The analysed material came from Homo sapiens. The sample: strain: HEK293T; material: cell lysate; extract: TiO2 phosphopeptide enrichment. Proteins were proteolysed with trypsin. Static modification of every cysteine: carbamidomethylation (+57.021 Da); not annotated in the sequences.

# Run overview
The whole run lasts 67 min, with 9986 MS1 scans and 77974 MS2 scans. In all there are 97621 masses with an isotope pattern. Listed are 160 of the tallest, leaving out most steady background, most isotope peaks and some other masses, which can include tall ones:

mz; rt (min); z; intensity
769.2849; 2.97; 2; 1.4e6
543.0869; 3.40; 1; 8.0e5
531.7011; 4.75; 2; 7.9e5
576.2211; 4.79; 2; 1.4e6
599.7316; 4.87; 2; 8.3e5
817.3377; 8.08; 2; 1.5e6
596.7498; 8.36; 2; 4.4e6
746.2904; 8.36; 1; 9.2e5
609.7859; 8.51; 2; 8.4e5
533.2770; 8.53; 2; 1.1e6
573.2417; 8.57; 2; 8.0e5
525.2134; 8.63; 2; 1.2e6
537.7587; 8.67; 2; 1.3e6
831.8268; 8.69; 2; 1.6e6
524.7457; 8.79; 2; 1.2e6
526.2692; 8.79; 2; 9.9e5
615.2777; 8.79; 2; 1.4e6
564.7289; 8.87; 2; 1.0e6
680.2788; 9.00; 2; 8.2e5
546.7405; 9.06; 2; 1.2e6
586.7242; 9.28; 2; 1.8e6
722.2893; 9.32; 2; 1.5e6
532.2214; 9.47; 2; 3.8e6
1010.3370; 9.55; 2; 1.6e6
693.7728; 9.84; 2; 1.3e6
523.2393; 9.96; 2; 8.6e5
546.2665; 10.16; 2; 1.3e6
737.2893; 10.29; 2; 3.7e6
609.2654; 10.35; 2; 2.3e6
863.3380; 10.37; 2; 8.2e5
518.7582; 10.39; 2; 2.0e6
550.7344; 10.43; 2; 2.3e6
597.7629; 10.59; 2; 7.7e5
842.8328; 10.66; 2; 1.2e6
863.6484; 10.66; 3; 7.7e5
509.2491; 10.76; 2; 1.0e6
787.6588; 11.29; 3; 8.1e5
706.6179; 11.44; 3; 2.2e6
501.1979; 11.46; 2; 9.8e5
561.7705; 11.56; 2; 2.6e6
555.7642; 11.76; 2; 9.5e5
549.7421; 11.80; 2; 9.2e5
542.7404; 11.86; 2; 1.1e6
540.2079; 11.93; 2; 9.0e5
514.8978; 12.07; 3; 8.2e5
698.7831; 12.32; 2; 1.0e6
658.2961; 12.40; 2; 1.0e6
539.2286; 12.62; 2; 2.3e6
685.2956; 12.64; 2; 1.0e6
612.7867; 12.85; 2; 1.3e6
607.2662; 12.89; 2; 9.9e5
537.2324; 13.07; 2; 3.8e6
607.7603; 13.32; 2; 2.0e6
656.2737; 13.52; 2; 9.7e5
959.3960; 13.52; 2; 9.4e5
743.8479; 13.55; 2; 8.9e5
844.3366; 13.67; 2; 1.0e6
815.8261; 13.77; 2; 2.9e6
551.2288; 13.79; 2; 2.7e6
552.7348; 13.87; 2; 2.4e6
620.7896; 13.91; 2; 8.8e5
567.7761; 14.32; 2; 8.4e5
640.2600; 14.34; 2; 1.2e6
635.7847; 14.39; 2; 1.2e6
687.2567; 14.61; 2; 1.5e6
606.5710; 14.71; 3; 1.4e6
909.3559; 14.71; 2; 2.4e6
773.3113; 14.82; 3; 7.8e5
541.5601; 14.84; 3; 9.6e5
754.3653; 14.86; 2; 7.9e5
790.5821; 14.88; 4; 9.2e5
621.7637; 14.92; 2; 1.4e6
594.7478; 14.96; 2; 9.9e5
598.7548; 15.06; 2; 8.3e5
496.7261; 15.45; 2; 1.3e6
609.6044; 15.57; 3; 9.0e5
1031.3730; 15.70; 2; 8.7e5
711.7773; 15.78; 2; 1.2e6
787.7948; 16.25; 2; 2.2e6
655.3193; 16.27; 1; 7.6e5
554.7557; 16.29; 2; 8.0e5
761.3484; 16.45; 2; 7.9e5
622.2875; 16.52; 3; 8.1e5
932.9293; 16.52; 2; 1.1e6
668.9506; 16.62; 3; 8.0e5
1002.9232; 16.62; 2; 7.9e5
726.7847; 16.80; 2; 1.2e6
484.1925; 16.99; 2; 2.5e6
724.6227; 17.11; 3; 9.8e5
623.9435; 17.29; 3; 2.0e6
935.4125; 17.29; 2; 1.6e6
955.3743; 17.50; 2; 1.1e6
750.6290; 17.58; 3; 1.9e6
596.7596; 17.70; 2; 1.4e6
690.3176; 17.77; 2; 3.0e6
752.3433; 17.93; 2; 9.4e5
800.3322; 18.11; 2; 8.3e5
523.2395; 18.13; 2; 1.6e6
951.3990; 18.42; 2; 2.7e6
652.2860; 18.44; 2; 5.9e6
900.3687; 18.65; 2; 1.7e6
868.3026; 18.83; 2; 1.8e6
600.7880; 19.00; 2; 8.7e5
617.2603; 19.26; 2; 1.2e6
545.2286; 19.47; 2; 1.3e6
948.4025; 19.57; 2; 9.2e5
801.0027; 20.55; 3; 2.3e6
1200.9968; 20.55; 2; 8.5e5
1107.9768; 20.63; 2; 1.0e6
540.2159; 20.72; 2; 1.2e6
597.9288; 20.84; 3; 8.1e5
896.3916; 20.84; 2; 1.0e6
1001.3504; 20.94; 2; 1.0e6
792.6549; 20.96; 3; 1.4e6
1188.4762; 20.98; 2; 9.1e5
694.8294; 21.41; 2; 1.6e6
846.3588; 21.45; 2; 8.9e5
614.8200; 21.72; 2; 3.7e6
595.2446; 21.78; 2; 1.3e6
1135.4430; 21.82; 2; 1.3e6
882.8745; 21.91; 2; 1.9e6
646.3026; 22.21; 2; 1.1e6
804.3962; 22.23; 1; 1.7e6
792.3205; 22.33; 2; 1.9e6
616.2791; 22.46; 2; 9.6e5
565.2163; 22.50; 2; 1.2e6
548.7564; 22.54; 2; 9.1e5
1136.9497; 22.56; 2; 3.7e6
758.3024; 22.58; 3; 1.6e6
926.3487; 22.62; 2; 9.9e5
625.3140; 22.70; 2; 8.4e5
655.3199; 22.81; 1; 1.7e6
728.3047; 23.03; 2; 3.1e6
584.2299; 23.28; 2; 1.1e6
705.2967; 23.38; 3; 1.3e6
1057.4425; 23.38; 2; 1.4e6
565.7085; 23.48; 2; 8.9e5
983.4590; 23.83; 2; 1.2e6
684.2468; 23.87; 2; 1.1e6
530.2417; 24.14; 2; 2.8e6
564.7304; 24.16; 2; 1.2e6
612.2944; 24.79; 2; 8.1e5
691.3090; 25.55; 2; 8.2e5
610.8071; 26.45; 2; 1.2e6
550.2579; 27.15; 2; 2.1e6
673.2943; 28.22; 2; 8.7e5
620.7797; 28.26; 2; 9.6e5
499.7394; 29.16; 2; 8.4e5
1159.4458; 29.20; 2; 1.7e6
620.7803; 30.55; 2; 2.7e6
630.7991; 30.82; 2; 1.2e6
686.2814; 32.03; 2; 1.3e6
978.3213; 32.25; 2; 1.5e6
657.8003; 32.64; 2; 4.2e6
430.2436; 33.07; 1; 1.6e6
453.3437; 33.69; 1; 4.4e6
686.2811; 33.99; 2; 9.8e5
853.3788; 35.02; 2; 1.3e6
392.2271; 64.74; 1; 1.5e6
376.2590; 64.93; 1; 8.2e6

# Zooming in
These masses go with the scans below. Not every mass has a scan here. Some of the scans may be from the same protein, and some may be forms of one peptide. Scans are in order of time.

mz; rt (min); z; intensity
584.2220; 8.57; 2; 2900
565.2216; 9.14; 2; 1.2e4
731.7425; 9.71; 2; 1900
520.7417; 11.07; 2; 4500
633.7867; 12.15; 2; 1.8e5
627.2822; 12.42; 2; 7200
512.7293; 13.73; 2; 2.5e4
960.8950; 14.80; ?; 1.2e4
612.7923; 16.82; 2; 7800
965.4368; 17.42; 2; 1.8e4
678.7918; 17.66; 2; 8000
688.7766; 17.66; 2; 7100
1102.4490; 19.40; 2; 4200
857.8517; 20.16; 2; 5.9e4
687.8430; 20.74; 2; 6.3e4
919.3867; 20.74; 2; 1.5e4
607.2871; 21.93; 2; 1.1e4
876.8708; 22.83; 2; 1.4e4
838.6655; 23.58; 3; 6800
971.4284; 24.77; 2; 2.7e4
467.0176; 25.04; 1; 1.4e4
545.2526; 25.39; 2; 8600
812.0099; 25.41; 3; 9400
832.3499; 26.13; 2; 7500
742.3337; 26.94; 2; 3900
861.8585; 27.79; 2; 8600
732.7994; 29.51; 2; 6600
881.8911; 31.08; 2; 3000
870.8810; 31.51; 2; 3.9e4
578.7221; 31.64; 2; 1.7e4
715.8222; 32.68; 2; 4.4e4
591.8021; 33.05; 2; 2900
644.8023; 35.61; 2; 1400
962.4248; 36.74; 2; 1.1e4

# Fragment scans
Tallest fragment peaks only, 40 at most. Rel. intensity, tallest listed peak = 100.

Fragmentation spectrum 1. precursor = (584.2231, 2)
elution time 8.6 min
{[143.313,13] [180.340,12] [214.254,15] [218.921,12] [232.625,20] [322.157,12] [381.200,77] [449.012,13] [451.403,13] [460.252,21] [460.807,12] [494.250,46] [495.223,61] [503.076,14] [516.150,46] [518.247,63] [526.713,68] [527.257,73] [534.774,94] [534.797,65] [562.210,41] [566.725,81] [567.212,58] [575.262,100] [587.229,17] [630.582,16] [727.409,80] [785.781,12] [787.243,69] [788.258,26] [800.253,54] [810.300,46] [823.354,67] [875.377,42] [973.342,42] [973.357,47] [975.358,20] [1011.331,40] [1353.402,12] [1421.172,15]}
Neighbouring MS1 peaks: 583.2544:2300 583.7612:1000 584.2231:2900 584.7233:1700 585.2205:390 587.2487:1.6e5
Fragment matches: 787.243 y6; 1011.331 y8 +HS; 381.200 b3 +RHS
Leading candidate: RHSCPWT(+79.97)GS
Confidence: 0.80
Close rivals: none of these - 0.20
Protein: Isoform 2 of Interleukin-12 receptor subunit beta-2 (IL12RB2, Q99665-2), if the peptide is right

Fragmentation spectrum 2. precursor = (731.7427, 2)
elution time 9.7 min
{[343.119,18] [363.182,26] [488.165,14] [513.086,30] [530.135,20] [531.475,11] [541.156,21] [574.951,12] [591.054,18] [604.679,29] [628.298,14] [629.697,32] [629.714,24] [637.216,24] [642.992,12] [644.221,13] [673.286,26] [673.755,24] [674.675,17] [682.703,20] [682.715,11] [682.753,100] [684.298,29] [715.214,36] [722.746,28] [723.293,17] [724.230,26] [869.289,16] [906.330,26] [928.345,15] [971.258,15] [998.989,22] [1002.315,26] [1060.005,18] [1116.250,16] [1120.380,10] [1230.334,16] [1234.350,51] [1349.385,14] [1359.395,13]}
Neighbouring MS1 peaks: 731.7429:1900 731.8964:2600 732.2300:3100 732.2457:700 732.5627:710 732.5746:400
Fragment matches: 363.182 y3 +ESK; 1234.350 y10; 1349.385 y11 +D; 971.258 b8; 906.330 y8-H3PO4; 1002.315 b9-H3PO4; 682.753 p-H3PO4++; 722.746 p-H2O++; 513.086 int DDDS(+79.97)
Leading candidate: LDDDS(+79.97)DDDEESK
Confidence: 0.55
Close rivals: LDDDSDDDEES(+79.97)K - 0.30
These differ only in where the modification sits.
Protein: Splicing factor, suppressor of white-apricot homolog (SFSWAP, Q12872)

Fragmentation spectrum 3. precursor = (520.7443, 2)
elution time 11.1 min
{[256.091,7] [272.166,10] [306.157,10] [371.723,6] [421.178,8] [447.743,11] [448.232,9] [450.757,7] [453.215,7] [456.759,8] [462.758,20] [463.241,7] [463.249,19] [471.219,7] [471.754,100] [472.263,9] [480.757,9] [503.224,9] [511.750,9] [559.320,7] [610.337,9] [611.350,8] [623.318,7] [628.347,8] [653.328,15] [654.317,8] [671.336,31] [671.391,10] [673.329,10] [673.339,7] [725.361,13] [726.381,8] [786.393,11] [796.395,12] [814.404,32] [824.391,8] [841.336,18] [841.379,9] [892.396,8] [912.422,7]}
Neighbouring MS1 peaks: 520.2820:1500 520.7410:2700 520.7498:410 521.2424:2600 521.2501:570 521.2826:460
Fragment matches: 559.320 y5; 841.336 y7 +DS(+79.97); 421.178 y7++; 628.347 y6-H3PO4; 814.404 y8-H3PO4; 671.336 b7-H3PO4; 471.754 p-H3PO4++
Leading candidate: KADS(+79.97)LSSPR
Confidence: 0.70
Close rivals: KADSLSS(+79.97)PR - 0.25
These differ only in where the modification sits.
Protein: Bridge-like lipid transfer protein family member 3A (BLTP3A, Q6BDS2)

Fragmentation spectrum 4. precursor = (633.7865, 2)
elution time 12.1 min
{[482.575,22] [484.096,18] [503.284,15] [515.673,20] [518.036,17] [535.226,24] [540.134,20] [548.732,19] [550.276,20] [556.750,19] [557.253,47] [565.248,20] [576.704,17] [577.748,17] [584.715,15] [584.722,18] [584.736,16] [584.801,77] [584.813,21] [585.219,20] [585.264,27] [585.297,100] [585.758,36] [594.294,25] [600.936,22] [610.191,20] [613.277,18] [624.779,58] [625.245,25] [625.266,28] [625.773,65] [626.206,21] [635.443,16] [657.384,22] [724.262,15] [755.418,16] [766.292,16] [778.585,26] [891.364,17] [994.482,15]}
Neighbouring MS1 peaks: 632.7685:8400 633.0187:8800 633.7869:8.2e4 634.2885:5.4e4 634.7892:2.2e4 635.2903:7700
Fragment matches: 657.384 y6; 556.750 y9++ +PY(+79.97)D; 585.264 y10++ +G; 610.191 b5; 766.292 b6 +R; 584.801 p-H3PO4++; 624.779 p-H2O++; 625.266 p-NH3++
Leading candidate: PGPY(+79.97)DRPGTAR
Confidence: 0.65
Close rivals: none of these - 0.35
Protein: Heterogeneous nuclear ribonucleoprotein F (HNRNPF, P52597), if the peptide is right

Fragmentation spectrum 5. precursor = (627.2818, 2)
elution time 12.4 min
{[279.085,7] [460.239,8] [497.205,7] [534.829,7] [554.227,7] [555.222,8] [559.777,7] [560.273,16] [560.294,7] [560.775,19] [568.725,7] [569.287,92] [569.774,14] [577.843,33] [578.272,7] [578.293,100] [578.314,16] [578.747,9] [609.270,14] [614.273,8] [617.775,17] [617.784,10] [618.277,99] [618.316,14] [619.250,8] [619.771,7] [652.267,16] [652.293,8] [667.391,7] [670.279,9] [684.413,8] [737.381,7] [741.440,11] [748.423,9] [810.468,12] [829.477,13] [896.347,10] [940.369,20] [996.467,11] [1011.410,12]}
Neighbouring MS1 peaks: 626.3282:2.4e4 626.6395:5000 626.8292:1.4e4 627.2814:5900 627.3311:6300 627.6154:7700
Fragment matches: 684.413 y6; 741.440 y7 +G; 896.347 b8; 497.205 b9++ +P; 554.227 b10++ +N; 667.391 y6-NH3; 578.293 p-H3PO4++; 618.277 p-H2O++
Leading candidate: ESES(+79.97)GGLRPNK
Confidence: 0.75
Close rivals: ES(+79.97)ESGGLRPNK - 0.20
These differ only in where the modification sits.
Protein: Mediator of RNA polymerase II transcription subunit 8 (MED8, Q96G25)

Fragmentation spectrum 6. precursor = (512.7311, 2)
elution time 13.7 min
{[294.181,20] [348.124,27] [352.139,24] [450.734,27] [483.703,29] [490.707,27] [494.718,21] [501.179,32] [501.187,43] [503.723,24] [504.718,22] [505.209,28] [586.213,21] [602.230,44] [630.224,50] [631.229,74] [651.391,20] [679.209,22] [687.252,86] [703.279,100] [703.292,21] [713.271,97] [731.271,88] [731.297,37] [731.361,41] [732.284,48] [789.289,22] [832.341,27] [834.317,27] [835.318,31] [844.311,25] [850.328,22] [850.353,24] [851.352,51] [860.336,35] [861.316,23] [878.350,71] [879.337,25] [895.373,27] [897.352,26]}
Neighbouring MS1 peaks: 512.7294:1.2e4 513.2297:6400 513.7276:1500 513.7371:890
Fragment matches: 294.181 y2 +FK; 501.187 b3 +RTY(+79.97); 630.224 b4 +E; 731.271 b5 +T; 878.350 b6 +F; 850.328 y6-H2O; 713.271 b5-H2O; 860.336 b6-H2O; 861.316 b6-NH3; 602.230 a4; 703.279 a5; 850.353 a6; 503.723 p-H2O++
Leading candidate: RTY(+79.97)ETFK
Confidence: 0.98
Protein: Transcription factor p65 (RELA, Q04206)

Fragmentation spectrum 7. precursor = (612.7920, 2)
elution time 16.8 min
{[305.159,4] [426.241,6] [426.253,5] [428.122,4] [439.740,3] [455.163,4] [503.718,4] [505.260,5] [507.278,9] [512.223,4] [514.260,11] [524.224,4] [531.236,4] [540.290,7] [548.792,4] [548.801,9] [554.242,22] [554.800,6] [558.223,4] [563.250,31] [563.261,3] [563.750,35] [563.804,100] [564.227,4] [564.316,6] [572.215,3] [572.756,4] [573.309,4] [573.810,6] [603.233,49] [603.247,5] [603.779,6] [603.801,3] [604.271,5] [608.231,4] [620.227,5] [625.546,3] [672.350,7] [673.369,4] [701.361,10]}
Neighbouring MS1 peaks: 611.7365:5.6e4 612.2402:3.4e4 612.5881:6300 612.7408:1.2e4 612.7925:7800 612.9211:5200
Fragment matches: 701.361 y6; 524.224 b4; 426.241 b4-H3PO4; 563.804 p-H3PO4++; 603.779 p-H2O++; 604.271 p-NH3++
Leading candidate: RS(+79.97)SLPVSNER
Confidence: 0.35
Close rivals: RSS(+79.97)LPVSNER - 0.25; none of these - 0.40
These differ only in where the modification sits.
Protein: Intermembrane lipid transfer protein VPS13D (VPS13D, Q5THJ4), if the peptide is right

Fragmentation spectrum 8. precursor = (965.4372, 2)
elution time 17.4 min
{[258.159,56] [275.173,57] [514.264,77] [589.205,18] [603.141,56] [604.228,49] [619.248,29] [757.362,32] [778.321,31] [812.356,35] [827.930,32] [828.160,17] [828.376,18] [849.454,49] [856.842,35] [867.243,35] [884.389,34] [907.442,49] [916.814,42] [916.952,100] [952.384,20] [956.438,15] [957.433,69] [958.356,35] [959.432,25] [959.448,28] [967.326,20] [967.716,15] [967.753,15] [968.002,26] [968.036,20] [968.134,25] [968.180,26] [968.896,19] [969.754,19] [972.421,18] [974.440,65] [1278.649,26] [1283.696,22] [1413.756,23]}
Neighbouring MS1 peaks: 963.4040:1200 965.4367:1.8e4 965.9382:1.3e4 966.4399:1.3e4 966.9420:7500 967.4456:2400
Fragment matches: 275.173 y2 +QK; 619.248 y4 +TY(+79.97); 514.264 b4; 757.362 b6 +EN; 828.376 b7 +A; 957.433 b8 +E; 956.438 p-H2O++
Leading candidate: LREDENAEPVGTTY(+79.97)QK
Confidence: 0.85
Close rivals: none of these - 0.15
Protein: Drebrin (DBN1, Q16643)

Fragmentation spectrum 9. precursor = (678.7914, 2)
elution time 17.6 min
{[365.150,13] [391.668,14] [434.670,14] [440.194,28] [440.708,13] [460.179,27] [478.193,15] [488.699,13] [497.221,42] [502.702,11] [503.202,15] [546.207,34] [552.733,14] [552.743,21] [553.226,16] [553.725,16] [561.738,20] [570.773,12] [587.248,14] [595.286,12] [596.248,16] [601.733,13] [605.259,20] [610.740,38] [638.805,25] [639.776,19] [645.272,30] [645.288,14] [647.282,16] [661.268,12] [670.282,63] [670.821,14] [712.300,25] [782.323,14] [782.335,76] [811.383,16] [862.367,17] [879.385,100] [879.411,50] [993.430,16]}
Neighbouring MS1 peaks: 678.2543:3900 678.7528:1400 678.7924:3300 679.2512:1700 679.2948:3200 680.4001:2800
Fragment matches: 546.207 y3 +Y(+79.97)QR; 645.272 y4 +V; 782.335 y5 +H; 391.668 y5++; 879.385 y6 +P; 440.194 y6++; 993.430 y7 +N; 497.221 y7++; 561.738 y8++ +E; 605.259 y9++ +S; 478.193 b4; 712.300 b6 +PH; 811.383 b7 +V; 862.367 y6-NH3; 488.699 y7-NH3++; 552.733 y8-H2O++; 553.226 y8-NH3++; 596.248 y9-H2O++; 460.179 b4-H2O; 670.282 p-NH3++; 553.725 y8-NH3++ M+1
Leading candidate: FSENPHVY(+79.97)QR
Confidence: 0.99
Protein: RNA/RNP complex-1-interacting phosphatase (DUSP11, O75319)

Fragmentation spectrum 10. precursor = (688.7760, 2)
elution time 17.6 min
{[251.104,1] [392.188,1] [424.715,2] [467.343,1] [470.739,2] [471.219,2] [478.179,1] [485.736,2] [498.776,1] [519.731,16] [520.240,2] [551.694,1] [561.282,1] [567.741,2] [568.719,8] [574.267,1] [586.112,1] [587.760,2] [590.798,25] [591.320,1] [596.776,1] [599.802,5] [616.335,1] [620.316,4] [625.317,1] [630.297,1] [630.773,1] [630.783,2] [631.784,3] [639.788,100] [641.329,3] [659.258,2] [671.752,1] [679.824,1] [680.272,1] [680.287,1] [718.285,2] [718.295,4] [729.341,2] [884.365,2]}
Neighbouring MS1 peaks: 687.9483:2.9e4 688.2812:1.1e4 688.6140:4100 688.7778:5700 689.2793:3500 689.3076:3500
Fragment matches: none
Leading candidate: unassigned

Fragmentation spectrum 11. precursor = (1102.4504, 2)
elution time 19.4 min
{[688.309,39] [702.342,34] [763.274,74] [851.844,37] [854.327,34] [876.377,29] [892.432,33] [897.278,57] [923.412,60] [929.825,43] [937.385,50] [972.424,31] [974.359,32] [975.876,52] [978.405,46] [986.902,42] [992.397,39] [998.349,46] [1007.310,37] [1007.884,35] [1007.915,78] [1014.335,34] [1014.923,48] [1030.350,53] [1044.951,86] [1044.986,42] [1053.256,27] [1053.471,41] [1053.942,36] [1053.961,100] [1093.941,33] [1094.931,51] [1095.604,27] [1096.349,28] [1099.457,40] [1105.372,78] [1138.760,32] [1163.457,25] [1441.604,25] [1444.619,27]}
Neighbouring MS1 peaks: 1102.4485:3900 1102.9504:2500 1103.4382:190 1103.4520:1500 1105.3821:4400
Fragment matches: 763.274 y7; 1163.457 y11; 702.342 b7; 1441.604 b14; 1053.471 p-H3PO4++; 1093.941 p-NH3++
Leading candidate: ASKTAENATS(+79.97)GETLEENEAGD
Confidence: 0.30
Close rivals: ASKTAENAT(+79.97)SGETLEENEAGD - 0.25; none of these - 0.45
These differ only in where the modification sits.
Protein: Proliferation-associated protein 2G4 (PA2G4, Q9UQ80), if the peptide is right

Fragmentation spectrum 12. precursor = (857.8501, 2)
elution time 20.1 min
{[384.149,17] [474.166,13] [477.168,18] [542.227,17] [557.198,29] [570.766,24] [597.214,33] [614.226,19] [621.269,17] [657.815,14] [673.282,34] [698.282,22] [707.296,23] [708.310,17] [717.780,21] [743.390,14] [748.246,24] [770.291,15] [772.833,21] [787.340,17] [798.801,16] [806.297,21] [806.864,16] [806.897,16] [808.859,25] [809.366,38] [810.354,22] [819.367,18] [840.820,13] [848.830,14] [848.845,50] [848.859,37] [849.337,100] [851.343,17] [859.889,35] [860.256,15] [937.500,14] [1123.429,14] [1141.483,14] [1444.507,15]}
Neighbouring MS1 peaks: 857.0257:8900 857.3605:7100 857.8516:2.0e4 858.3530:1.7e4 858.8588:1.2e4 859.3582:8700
Fragment matches: 743.390 y6; 621.269 y10++; 474.166 b4; 657.815 y12-H3PO4++; 698.282 y12-NH3++; 557.198 b5-H3PO4; 614.226 b6-H3PO4; 673.282 b12-H3PO4++; 808.859 p-H3PO4++; 848.845 p-H2O++; 849.337 p-NH3++; 809.366 p-H3PO4++ M+1
Leading candidate: (+42.01)-MENGT(+79.97)GPYGEERPR
Confidence: 0.55
Close rivals: (+42.01)-MENGTGPY(+79.97)GEERPR - 0.35
These differ only in where the modification sits.
Protein: tRNA (guanine(26)-N(2))-dimethyltransferase (TRMT1, Q9NXH9)

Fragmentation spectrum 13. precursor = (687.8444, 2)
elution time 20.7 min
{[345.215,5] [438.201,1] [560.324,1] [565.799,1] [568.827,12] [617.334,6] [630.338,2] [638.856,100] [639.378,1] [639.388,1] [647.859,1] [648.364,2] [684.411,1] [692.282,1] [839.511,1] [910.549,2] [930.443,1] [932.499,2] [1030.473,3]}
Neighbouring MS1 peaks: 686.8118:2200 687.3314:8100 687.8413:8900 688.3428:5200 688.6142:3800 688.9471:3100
Fragment matches: 345.215 y3 +PTK; 839.511 y7; 910.549 y8 +A; 568.827 y10++ +PE; 692.282 b6; 1030.473 b9 +PQI; 438.201 b5-H3PO4; 932.499 b9-H3PO4; 565.799 b11-H3PO4++; 638.856 p-H3PO4++
Leading candidate: AS(+79.97)PEARPQIPTK
Confidence: 0.90
Protein: MICAL-like protein 1 (MICALL1, Q8N3F8)

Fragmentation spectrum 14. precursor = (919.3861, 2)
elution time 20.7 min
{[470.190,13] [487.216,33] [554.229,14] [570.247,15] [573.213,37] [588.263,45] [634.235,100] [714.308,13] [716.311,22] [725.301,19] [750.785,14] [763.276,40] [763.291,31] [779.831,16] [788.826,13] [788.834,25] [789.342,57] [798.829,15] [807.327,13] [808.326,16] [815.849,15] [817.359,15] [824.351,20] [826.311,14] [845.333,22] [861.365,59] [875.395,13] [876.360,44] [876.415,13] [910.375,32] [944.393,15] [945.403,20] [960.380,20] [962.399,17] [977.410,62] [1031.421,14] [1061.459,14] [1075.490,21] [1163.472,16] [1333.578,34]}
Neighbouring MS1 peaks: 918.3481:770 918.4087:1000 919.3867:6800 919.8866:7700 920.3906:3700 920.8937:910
Fragment matches: 634.235 y6; 763.276 y7 +E; 876.360 y8 +L; 977.410 y9 +T; 1163.472 y11 +GE; 487.216 b5; 588.263 b6 +T; 861.365 b9 +SGE; 962.399 b10 +T; 1075.490 b11 +L; 1333.578 b13 +EE; 960.380 y9-NH3; 470.190 b5-NH3; 714.308 b8-H2O; 944.393 b10-H2O; 910.375 p-H2O++
Leading candidate: TAENATSGETLEENEAGD
Confidence: 0.90
Protein: Proliferation-associated protein 2G4 (PA2G4, Q9UQ80)

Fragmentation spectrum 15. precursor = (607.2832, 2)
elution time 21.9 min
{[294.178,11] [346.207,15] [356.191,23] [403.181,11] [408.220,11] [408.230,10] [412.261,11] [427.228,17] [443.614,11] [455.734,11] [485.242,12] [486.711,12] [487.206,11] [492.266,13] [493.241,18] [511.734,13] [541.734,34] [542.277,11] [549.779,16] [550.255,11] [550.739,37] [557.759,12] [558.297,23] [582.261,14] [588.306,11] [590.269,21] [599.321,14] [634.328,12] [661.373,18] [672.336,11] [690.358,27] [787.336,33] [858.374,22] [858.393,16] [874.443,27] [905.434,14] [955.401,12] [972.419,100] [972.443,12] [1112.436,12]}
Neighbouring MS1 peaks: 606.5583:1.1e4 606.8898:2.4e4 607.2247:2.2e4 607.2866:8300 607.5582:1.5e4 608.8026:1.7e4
Fragment matches: 294.178 y2 +FK; 408.220 y3 +N; 787.336 y6 +T(+79.97)PT; 858.374 y7 +A; 972.419 y8 +N; 486.711 y8++; 550.739 y9++ +Q; 356.191 b3 +LQN; 427.228 b4 +A; 588.306 y5-H2O; 874.443 y8-H3PO4; 955.401 y8-NH3; 541.734 y9-H2O++; 558.297 p-H3PO4++
Leading candidate: LQNAT(+79.97)PTNFK
Confidence: 0.70
Close rivals: LQNATPT(+79.97)NFK - 0.30
These differ only in where the modification sits.
Protein: Testis-expressed protein 10 (TEX10, Q9NXF1)

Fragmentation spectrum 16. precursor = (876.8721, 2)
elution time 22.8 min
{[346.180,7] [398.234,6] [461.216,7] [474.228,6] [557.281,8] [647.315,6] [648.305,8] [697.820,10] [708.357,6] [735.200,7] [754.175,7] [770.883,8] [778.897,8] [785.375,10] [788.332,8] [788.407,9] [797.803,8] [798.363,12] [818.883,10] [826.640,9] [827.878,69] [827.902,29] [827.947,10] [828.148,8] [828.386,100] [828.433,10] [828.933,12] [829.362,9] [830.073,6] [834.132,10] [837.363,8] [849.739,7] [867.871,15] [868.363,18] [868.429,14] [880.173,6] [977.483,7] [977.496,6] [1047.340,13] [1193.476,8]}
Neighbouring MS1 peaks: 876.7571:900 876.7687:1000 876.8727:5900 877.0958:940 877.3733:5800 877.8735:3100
Fragment matches: 346.180 y3 +GNR; 461.216 y4 +D; 647.315 y6 +SV; 977.483 y10; 1193.476 b11; 827.878 p-H3PO4++; 867.871 p-H2O++; 868.363 p-NH3++
Leading candidate: S(+79.97)RTAS(+79.97)LTSAASVDGNR
Confidence: 0.30
Close rivals: S(+79.97)RT(+79.97)ASLTSAASVDGNR - 0.15; S(+79.97)RTASLTS(+79.97)AASVDGNR - 0.10; SRT(+79.97)AS(+79.97)LTSAASVDGNR - 0.05; none of these - 0.40
These differ only in where the modification sits.
Protein: Protein NDRG2 (NDRG2, Q9UN36), if the peptide is right

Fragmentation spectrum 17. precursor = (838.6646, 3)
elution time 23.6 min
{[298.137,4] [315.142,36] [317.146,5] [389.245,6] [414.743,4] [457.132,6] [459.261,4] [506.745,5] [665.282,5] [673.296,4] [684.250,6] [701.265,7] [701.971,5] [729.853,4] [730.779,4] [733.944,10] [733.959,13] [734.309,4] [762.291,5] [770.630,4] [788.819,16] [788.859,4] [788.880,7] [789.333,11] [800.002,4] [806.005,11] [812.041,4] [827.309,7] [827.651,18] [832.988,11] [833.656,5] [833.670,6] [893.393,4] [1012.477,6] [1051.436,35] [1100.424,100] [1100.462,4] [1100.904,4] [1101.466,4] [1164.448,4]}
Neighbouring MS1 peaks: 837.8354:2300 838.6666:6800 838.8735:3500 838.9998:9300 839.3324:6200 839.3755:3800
Fragment matches: 389.245 y3 +NKK; 1012.477 y9; 506.745 y9++; 1100.424 y18++; 733.944 y18+++; 1164.448 y19++ +Q; 315.142 b2 +WQ; 1051.436 y18-H3PO4++; 806.005 p-H3PO4+++; 832.988 p-NH3+++
Leading candidate: WQPDTEEEY(+79.97)EDSS(+79.97)GNVVNKK
Confidence: 0.25
Close rivals: WQPDTEEEY(+79.97)EDS(+79.97)SGNVVNKK - 0.25; none of these - 0.50
These differ only in where the modification sits.
Protein: Splicing factor 3A subunit 3 (SF3A3, Q12874), if the peptide is right

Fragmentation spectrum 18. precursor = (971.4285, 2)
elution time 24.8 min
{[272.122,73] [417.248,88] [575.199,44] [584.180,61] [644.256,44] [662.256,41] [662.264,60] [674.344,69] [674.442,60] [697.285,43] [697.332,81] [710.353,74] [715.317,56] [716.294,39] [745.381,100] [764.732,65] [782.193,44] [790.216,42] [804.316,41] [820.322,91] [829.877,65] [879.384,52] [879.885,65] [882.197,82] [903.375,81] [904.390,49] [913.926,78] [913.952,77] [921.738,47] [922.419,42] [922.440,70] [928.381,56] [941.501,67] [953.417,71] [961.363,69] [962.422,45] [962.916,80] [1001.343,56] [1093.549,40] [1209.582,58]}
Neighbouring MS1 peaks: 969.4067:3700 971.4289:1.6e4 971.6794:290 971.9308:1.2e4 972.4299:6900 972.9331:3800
Fragment matches: 417.248 y3 +IER; 674.344 y5 +EQ; 745.381 y6 +A; 941.501 y8 +PV; 879.384 y16++; 272.122 b3 +SPS; 662.264 b7; 1001.343 b10 +AS(+79.97)T; 644.256 b7-H2O; 903.375 b10-H3PO4; 922.440 p-H3PO4++; 962.422 p-H2O++; 962.916 p-NH3++; 879.885 y16++ M+1
Leading candidate: SPSDSSTAS(+79.97)TPVAEQIER
Confidence: 0.50
Close rivals: SPSDSS(+79.97)TASTPVAEQIER - 0.10; SPSDSSTAST(+79.97)PVAEQIER - 0.10; SPSDSST(+79.97)ASTPVAEQIER - 0.10; none of these - 0.20
These differ only in where the modification sits.
Protein: Drebrin (DBN1, Q16643), if the peptide is right

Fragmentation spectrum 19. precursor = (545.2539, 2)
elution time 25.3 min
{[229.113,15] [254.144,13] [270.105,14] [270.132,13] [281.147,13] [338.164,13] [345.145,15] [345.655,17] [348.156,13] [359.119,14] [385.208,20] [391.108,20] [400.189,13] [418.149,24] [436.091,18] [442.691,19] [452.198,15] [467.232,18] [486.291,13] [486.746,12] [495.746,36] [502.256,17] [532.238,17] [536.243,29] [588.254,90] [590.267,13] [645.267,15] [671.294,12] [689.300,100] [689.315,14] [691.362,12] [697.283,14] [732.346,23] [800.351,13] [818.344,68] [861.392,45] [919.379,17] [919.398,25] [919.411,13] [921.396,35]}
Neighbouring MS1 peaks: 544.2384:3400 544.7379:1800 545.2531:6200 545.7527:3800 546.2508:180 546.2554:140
Fragment matches: 418.149 y2 +Y(+79.97)R; 588.254 y4 +GL; 689.300 y5 +T; 818.344 y6 +E; 919.398 y7 +T; 502.256 b5; 671.294 y5-H2O; 536.243 p-H2O++
Leading candidate: GLTETGLY(+79.97)R
Confidence: 0.99
Protein: Rac GTPase-activating protein 1 (RACGAP1, Q9H0H5)

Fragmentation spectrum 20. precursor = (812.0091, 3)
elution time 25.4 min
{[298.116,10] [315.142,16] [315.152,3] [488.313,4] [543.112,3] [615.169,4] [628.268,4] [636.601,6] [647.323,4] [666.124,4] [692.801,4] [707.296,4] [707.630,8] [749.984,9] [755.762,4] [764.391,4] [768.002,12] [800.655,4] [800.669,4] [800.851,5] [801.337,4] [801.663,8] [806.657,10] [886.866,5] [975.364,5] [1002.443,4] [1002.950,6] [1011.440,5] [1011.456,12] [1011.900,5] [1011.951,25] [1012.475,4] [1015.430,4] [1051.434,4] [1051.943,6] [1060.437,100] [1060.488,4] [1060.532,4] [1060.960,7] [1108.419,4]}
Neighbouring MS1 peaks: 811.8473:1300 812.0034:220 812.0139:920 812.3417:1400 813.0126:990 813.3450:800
Fragment matches: 488.313 y4; 1012.475 y9; 1011.900 y17++; 1060.437 y18++ +P; 315.142 b2 +WQ; 628.268 b5 +PDT; 1011.456 y18-H3PO4++; 1051.434 y18-H2O++; 298.116 b2-NH3; 1011.951 y18-H3PO4++ M+1; 1051.943 y18-H2O++ M+1
Leading candidate: WQPDTEEEYEDSS(+79.97)GNVVNKK
Confidence: 0.45
Close rivals: WQPDTEEEYEDS(+79.97)SGNVVNKK - 0.40; none of these - 0.15
These differ only in where the modification sits.
Protein: Splicing factor 3A subunit 3 (SF3A3, Q12874)

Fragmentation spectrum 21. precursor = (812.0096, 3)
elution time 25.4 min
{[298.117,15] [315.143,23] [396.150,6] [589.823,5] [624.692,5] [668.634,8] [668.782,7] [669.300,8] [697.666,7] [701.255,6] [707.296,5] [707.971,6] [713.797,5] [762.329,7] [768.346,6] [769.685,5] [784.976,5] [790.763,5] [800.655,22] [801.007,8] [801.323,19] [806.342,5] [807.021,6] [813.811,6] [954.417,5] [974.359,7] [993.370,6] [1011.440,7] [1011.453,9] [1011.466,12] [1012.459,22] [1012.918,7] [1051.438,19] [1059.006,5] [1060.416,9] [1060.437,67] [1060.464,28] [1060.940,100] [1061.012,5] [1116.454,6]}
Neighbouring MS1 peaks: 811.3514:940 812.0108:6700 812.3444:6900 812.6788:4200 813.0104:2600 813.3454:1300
Fragment matches: 954.417 y16++; 1060.437 y18++ +PD; 707.296 y18+++; 315.143 b2 +WQ; 1011.453 y18-H3PO4++; 1051.438 y18-H2O++; 298.117 b2-NH3; 806.342 p-NH3+++; 1060.940 y18++ M+1
Leading candidate: WQPDTEEEYEDSS(+79.97)GNVVNKK
Confidence: 0.25
Close rivals: WQPDTEEEYEDS(+79.97)SGNVVNKK - 0.20; WQPDTEEEY(+79.97)EDSSGNVVNKK - 0.15; none of these - 0.40
These differ only in where the modification sits.
Protein: Splicing factor 3A subunit 3 (SF3A3, Q12874), if the peptide is right

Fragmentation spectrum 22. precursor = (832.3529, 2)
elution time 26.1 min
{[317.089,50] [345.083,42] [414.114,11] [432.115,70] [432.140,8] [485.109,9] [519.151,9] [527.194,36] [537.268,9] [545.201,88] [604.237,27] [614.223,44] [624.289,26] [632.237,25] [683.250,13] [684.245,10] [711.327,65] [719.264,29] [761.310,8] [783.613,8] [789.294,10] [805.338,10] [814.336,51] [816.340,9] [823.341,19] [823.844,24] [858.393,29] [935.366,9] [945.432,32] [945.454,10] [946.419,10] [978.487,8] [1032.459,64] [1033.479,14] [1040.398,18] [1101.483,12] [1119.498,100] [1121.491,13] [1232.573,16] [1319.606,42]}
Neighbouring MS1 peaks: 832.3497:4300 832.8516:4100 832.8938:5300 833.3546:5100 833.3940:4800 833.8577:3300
Fragment matches: 537.268 y5; 624.289 y6 +S; 711.327 y7 +S; 858.393 y8 +F; 945.432 y9 +S; 1032.459 y10 +S; 1119.498 y11 +S; 1232.573 y12 +L; 1319.606 y13 +S; 345.083 b2 +TY(+79.97); 432.115 b3 +S; 545.201 b4 +L; 632.237 b5 +S; 719.264 b6 +S; 1040.398 b9 +SFS; 1101.483 y11-H2O; 527.194 b4-H2O; 614.223 b5-H2O; 935.366 b8-H2O; 317.089 a2; 604.237 a5; 823.341 p-H2O++; 823.844 p-H2O++ M+1
Leading candidate: TY(+79.97)SLSSSFSSSSSTR
Confidence: 0.99
Protein: Cyclin-T1 (CCNT1, O60563)

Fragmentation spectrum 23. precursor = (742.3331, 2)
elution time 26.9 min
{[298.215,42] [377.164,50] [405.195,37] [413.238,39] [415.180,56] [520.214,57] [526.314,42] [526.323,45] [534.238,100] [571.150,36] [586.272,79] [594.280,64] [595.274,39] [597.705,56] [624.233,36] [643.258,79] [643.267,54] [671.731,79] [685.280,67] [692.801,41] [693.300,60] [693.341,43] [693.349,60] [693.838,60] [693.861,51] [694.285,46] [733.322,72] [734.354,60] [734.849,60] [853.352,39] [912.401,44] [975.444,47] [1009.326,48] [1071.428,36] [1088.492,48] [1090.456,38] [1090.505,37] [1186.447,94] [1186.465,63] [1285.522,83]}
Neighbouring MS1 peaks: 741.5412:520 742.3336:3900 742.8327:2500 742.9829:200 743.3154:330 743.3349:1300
Fragment matches: 405.195 y3 +EEK; 534.238 y4 +E; 1071.428 y8; 1186.447 y9 +D; 1285.522 y10 +V; 643.267 y10++; 692.801 y11++ +V; 298.215 b3 +VVV; 413.238 b4 +D; 526.323 b5 +L; 1088.492 y9-H3PO4; 594.280 y10-H3PO4++; 693.341 p-H3PO4++; 733.322 p-H2O++; 693.300 y11++ M+1; 693.838 p-H3PO4++ M+1
Leading candidate: VVVDLS(+79.97)EQEEEK
Confidence: 0.99
Protein: tRNA (guanine(26)-N(2))-dimethyltransferase (TRMT1, Q9NXH9)

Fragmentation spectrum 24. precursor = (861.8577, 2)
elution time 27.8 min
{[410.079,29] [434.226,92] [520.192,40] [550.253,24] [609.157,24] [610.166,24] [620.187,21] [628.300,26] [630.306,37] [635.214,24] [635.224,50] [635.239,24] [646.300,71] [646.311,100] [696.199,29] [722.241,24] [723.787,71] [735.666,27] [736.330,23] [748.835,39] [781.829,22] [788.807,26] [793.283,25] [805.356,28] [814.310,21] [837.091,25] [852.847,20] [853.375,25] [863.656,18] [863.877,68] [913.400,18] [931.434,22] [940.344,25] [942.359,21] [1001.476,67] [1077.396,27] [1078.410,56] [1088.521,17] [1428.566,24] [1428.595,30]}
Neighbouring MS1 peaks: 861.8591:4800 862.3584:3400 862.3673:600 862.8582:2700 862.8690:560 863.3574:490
Fragment matches: 434.226 y4; 646.300 y6 +PD; 1001.476 y9 +AFH; 1088.521 y10 +S; 723.787 y12++ +Y(+79.97)D; 520.192 b3 +YIY(+79.97); 635.214 b4 +D; 722.241 b5 +S; 793.283 b6 +A; 940.344 b7 +F; 1077.396 b8 +H; 788.807 b13++; 628.300 y6-H2O; 913.400 y8-NH3; 1428.566 y12-H2O; 852.847 p-H2O++
Leading candidate: YIY(+79.97)DSAFHPDTGEK
Confidence: 0.99
Protein: Sideroflexin-1 (SFXN1, Q9H9B4)

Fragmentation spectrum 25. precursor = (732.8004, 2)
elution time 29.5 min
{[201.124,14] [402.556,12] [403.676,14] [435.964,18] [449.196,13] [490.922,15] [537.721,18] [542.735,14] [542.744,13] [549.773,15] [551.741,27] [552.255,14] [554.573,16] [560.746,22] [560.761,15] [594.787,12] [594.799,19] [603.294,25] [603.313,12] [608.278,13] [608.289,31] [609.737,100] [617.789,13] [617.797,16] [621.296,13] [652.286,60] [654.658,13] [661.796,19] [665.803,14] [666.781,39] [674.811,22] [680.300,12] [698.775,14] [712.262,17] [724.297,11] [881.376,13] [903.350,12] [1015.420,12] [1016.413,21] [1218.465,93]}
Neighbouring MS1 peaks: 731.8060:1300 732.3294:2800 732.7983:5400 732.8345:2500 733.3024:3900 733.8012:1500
Fragment matches: 449.196 y4; 621.296 b6; 1016.413 b9 +S(+79.97)DL; 1218.465 b11 +SD; 609.737 b11++; 603.294 b6-H2O; 560.746 b11-H3PO4++; 724.297 p-NH3++
Leading candidate: VHGEPTS(+79.97)DLSDID
Confidence: 0.80
Close rivals: VHGEPT(+79.97)SDLSDID - 0.05; none of these - 0.15
These differ only in where the modification sits.
Protein: Bromodomain-containing protein 1 (BRD1, O95696)

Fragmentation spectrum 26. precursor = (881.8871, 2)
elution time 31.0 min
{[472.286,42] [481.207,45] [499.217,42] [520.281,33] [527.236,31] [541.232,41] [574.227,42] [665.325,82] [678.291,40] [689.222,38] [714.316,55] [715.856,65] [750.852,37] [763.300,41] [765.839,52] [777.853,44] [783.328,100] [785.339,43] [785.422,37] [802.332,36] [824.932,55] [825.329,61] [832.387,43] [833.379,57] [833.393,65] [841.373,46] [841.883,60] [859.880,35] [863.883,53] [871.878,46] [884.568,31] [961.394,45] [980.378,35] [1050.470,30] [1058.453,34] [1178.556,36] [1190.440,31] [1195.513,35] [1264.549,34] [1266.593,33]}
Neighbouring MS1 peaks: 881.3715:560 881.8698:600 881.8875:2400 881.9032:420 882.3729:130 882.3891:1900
Fragment matches: 472.286 y4; 785.422 y7 +PDT; 1264.549 y11; 499.217 b4; 714.316 b6 +SQ; 1190.440 b10; 665.325 y12-H3PO4++; 715.856 y13-H3PO4++; 481.207 b4-H2O; 783.328 b7-H3PO4
Leading candidate: FSTYSQS(+79.97)PPDTPSLR
Confidence: 0.55
Close rivals: FSTYS(+79.97)QSPPDTPSLR - 0.45
These differ only in where the modification sits.
Protein: Rho family-interacting cell polarization regulator 1 (RIPOR1, Q6ZS17)

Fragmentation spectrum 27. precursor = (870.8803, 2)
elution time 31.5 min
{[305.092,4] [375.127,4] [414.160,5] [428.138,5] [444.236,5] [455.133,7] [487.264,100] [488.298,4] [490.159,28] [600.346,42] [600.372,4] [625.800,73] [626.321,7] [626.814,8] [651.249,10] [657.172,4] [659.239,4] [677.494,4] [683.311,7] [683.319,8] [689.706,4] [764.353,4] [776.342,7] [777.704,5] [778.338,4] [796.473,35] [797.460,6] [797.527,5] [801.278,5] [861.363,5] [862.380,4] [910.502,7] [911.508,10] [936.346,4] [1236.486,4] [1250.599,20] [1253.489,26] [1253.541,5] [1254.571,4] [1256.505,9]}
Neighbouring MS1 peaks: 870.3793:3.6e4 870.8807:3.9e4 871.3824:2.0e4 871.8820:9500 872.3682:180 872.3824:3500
Fragment matches: 487.264 y4; 600.346 y5 +L; 796.473 y7 +PV; 910.502 y8 +N; 1250.599 y10 +PY(+79.97); 625.800 y10++; 683.311 y11++ +D; 776.342 y13++ +DA; 375.127 b4; 490.159 b5 +D; 1253.489 b11; 1236.486 b11-NH3; 861.363 p-H2O++; 455.133 int PY(+79.97)N; 651.249 int PY(+79.97)NPV; 911.508 y8 M+1
Leading candidate: GMDADPY(+79.97)NPVLPTNR selected as M+1
Confidence: 0.90
Protein: RNA polymerase II-associated protein 3 (RPAP3, Q9H6T3)

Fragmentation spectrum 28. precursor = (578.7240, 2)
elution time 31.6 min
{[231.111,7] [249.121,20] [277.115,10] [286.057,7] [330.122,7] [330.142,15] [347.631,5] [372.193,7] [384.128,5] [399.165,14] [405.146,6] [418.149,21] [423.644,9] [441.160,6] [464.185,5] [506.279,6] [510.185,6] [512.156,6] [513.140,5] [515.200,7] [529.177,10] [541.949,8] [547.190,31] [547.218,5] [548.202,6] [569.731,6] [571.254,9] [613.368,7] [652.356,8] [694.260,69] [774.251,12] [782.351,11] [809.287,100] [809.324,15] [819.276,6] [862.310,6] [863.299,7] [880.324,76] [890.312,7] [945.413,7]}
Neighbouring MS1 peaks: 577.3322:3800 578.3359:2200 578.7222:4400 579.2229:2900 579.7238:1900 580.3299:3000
Fragment matches: 418.149 y2 +Y(+79.97)R; 547.190 y3 +E; 694.260 y4 +F; 347.631 y4++; 809.287 y5 +D; 405.146 y5++; 880.324 y6 +A; 277.115 b2 +EF; 529.177 y3-H2O; 862.310 y6-H2O; 863.299 y6-NH3; 330.142 b3-H2O; 249.121 a2
Leading candidate: EFADFEY(+79.97)R
Confidence: 0.99
Protein: Protein LSM14 homolog A (LSM14A, Q8ND56)

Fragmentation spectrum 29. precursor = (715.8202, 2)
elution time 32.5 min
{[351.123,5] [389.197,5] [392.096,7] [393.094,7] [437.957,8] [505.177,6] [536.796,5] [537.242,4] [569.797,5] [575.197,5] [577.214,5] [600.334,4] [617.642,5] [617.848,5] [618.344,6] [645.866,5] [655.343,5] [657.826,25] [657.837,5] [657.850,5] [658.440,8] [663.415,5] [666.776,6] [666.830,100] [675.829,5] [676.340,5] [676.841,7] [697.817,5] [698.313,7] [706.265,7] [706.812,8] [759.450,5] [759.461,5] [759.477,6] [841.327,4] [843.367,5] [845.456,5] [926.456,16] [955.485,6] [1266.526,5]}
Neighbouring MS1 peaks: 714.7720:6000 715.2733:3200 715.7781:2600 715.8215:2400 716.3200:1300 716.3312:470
Fragment matches: 759.461 y7; 926.456 y8 +S(+79.97); 392.096 b3 +HS(+79.97)S; 505.177 b4 +I; 537.242 b10-H3PO4++; 577.214 b10-H2O++; 1266.526 b11-H2O; 666.830 p-H3PO4++; 706.812 p-H2O++
Leading candidate: HS(+79.97)SIS(+79.97)PSTLTLK
Confidence: 0.65
Close rivals: HSS(+79.97)IS(+79.97)PSTLTLK - 0.20; none of these - 0.15
These differ only in where the modification sits.
Protein: Cyclin-dependent kinase 13 (CDK13, Q14004)

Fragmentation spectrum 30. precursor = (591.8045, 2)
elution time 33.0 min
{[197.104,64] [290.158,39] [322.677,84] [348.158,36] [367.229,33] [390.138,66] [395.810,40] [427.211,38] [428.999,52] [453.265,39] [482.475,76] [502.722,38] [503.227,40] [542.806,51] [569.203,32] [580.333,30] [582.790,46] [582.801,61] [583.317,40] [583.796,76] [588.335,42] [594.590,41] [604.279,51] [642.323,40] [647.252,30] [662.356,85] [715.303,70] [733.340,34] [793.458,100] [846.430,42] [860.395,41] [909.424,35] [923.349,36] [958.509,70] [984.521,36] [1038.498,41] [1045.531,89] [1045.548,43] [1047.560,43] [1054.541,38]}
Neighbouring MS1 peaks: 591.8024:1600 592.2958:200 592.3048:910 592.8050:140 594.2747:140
Fragment matches: 390.138 y2 +Y(+79.97)K; 503.227 y3 +L; 604.279 y4 +T; 958.509 y7 +LLQ; 1045.531 y8 +S; 793.458 b7; 715.303 y5-NH3; 662.356 b6-H2O; 197.104 a2; 542.806 p-H3PO4++; 582.790 p-H2O++
Leading candidate: HSLLQTLY(+79.97)K
Confidence: 0.99
Protein: Ran GTPase-activating protein 1 (RANGAP1, P46060)

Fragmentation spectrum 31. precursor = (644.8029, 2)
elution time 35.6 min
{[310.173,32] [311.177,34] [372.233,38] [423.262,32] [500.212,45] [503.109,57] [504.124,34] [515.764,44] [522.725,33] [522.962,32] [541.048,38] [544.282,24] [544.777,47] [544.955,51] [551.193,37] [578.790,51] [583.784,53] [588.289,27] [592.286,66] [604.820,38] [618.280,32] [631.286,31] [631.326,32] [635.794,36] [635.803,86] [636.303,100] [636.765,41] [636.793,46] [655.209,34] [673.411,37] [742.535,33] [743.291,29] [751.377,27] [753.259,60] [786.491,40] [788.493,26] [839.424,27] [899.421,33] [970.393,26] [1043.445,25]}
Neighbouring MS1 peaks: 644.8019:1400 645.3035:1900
Fragment matches: 310.173 y2 +YK; 423.262 y3 +L; 673.411 y5 +HL; 786.491 y6 +L; 503.109 b4; 753.259 b6 +LH; 635.794 p-H2O++
Leading candidate: DSGY(+79.97)LHLLYK
Confidence: 0.70
Close rivals: DS(+79.97)GYLHLLYK - 0.25
These differ only in where the modification sits.
Protein: Nuclear pore complex protein Nup214 (NUP214, P35658)

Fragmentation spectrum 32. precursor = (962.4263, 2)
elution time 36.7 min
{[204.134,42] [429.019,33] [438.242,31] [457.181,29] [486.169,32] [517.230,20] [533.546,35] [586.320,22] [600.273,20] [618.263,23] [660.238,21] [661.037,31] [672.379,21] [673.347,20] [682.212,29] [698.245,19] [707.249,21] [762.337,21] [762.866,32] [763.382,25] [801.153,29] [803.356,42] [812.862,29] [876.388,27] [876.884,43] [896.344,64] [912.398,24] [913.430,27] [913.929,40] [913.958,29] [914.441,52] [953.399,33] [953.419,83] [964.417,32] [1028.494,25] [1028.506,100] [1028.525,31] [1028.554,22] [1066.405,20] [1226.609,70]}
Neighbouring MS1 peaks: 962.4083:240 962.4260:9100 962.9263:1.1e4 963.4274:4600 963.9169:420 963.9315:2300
Fragment matches: 204.134 y2 +GK; 438.242 y4 +FS; 1028.506 y10; 1226.609 y12 +PT; 876.388 y16++; 517.230 b5; 698.245 b6 +T(+79.97); 896.344 b8 +PT; 914.441 y9-NH3; 762.866 y15-H3PO4++; 803.356 y15-NH3++; 600.273 b6-H3PO4; 913.430 p-H3PO4++; 953.419 p-H2O++; 876.884 y16++ M+1; 913.929 p-H3PO4++ M+1
Leading candidate: TAESQT(+79.97)PTPSATSFFSGK
Confidence: 0.70
Close rivals: TAES(+79.97)QTPTPSATSFFSGK - 0.15; none of these - 0.15
These differ only in where the modification sits.
Protein: Double-stranded RNA-specific adenosine deaminase (ADAR, P55265)

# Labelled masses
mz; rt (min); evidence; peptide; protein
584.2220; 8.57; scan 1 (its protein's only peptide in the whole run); RHSCPWT(+79.97)GS (uncertain); IL12RB2, if the peptide is right (rests on one peptide)
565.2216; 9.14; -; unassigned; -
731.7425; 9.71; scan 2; LDDDS(+79.97)DDDEESK (site uncertain); SFSWAP
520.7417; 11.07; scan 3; KADS(+79.97)LSSPR (site uncertain); BLTP3A
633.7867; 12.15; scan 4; PGPY(+79.97)DRPGTAR (uncertain); HNRNPF, if the peptide is right
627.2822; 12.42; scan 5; ESES(+79.97)GGLRPNK (site uncertain); MED8
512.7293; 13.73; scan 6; RTY(+79.97)ETFK; RELA
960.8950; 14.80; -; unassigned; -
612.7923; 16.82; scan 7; RS(+79.97)SLPVSNER (only a guess); VPS13D, if the peptide is right
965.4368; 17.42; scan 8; LREDENAEPVGTTY(+79.97)QK; DBN1
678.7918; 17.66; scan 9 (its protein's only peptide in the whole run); FSENPHVY(+79.97)QR; DUSP11 (rests on one peptide)
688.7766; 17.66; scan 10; unassigned; -
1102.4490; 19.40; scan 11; ASKTAENATS(+79.97)GETLEENEAGD (only a guess); PA2G4, if the peptide is right
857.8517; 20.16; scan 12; (+42.01)-MENGT(+79.97)GPYGEERPR (site uncertain); TRMT1
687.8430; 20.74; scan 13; AS(+79.97)PEARPQIPTK; MICALL1
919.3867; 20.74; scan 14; TAENATSGETLEENEAGD; PA2G4
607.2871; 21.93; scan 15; LQNAT(+79.97)PTNFK (site uncertain); TEX10
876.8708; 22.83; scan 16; S(+79.97)RTAS(+79.97)LTSAASVDGNR (only a guess); NDRG2, if the peptide is right
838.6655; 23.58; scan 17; WQPDTEEEY(+79.97)EDSS(+79.97)GNVVNKK (only a guess); SF3A3, if the peptide is right
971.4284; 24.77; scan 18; SPSDSSTAS(+79.97)TPVAEQIER (uncertain); DBN1, if the peptide is right
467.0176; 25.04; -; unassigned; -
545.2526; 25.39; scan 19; GLTETGLY(+79.97)R; RACGAP1
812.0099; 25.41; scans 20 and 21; WQPDTEEEYEDSS(+79.97)GNVVNKK (site uncertain); SF3A3
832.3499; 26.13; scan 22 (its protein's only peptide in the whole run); TY(+79.97)SLSSSFSSSSSTR; CCNT1 (rests on one peptide)
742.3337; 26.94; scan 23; VVVDLS(+79.97)EQEEEK; TRMT1
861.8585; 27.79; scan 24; YIY(+79.97)DSAFHPDTGEK; SFXN1
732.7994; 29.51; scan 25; VHGEPTS(+79.97)DLSDID (site uncertain); BRD1
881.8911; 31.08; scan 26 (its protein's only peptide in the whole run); FSTYSQS(+79.97)PPDTPSLR (site uncertain); RIPOR1 (rests on one peptide)
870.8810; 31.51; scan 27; GMDADPY(+79.97)NPVLPTNR selected as M+1; RPAP3
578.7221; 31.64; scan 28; EFADFEY(+79.97)R; LSM14A
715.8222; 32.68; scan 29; HS(+79.97)SIS(+79.97)PSTLTLK (site uncertain); CDK13
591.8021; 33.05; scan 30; HSLLQTLY(+79.97)K; RANGAP1
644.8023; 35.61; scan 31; DSGY(+79.97)LHLLYK (site uncertain); NUP214
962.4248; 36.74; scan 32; TAESQT(+79.97)PTPSATSFFSGK (site uncertain); ADAR

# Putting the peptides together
- Scans 12 and 23: 2 peptides of tRNA (guanine(26)-N(2))-dimethyltransferase (TRMT1, Q9NXH9). These scans cover residues 37-50 and 115-126 of its 659 residues.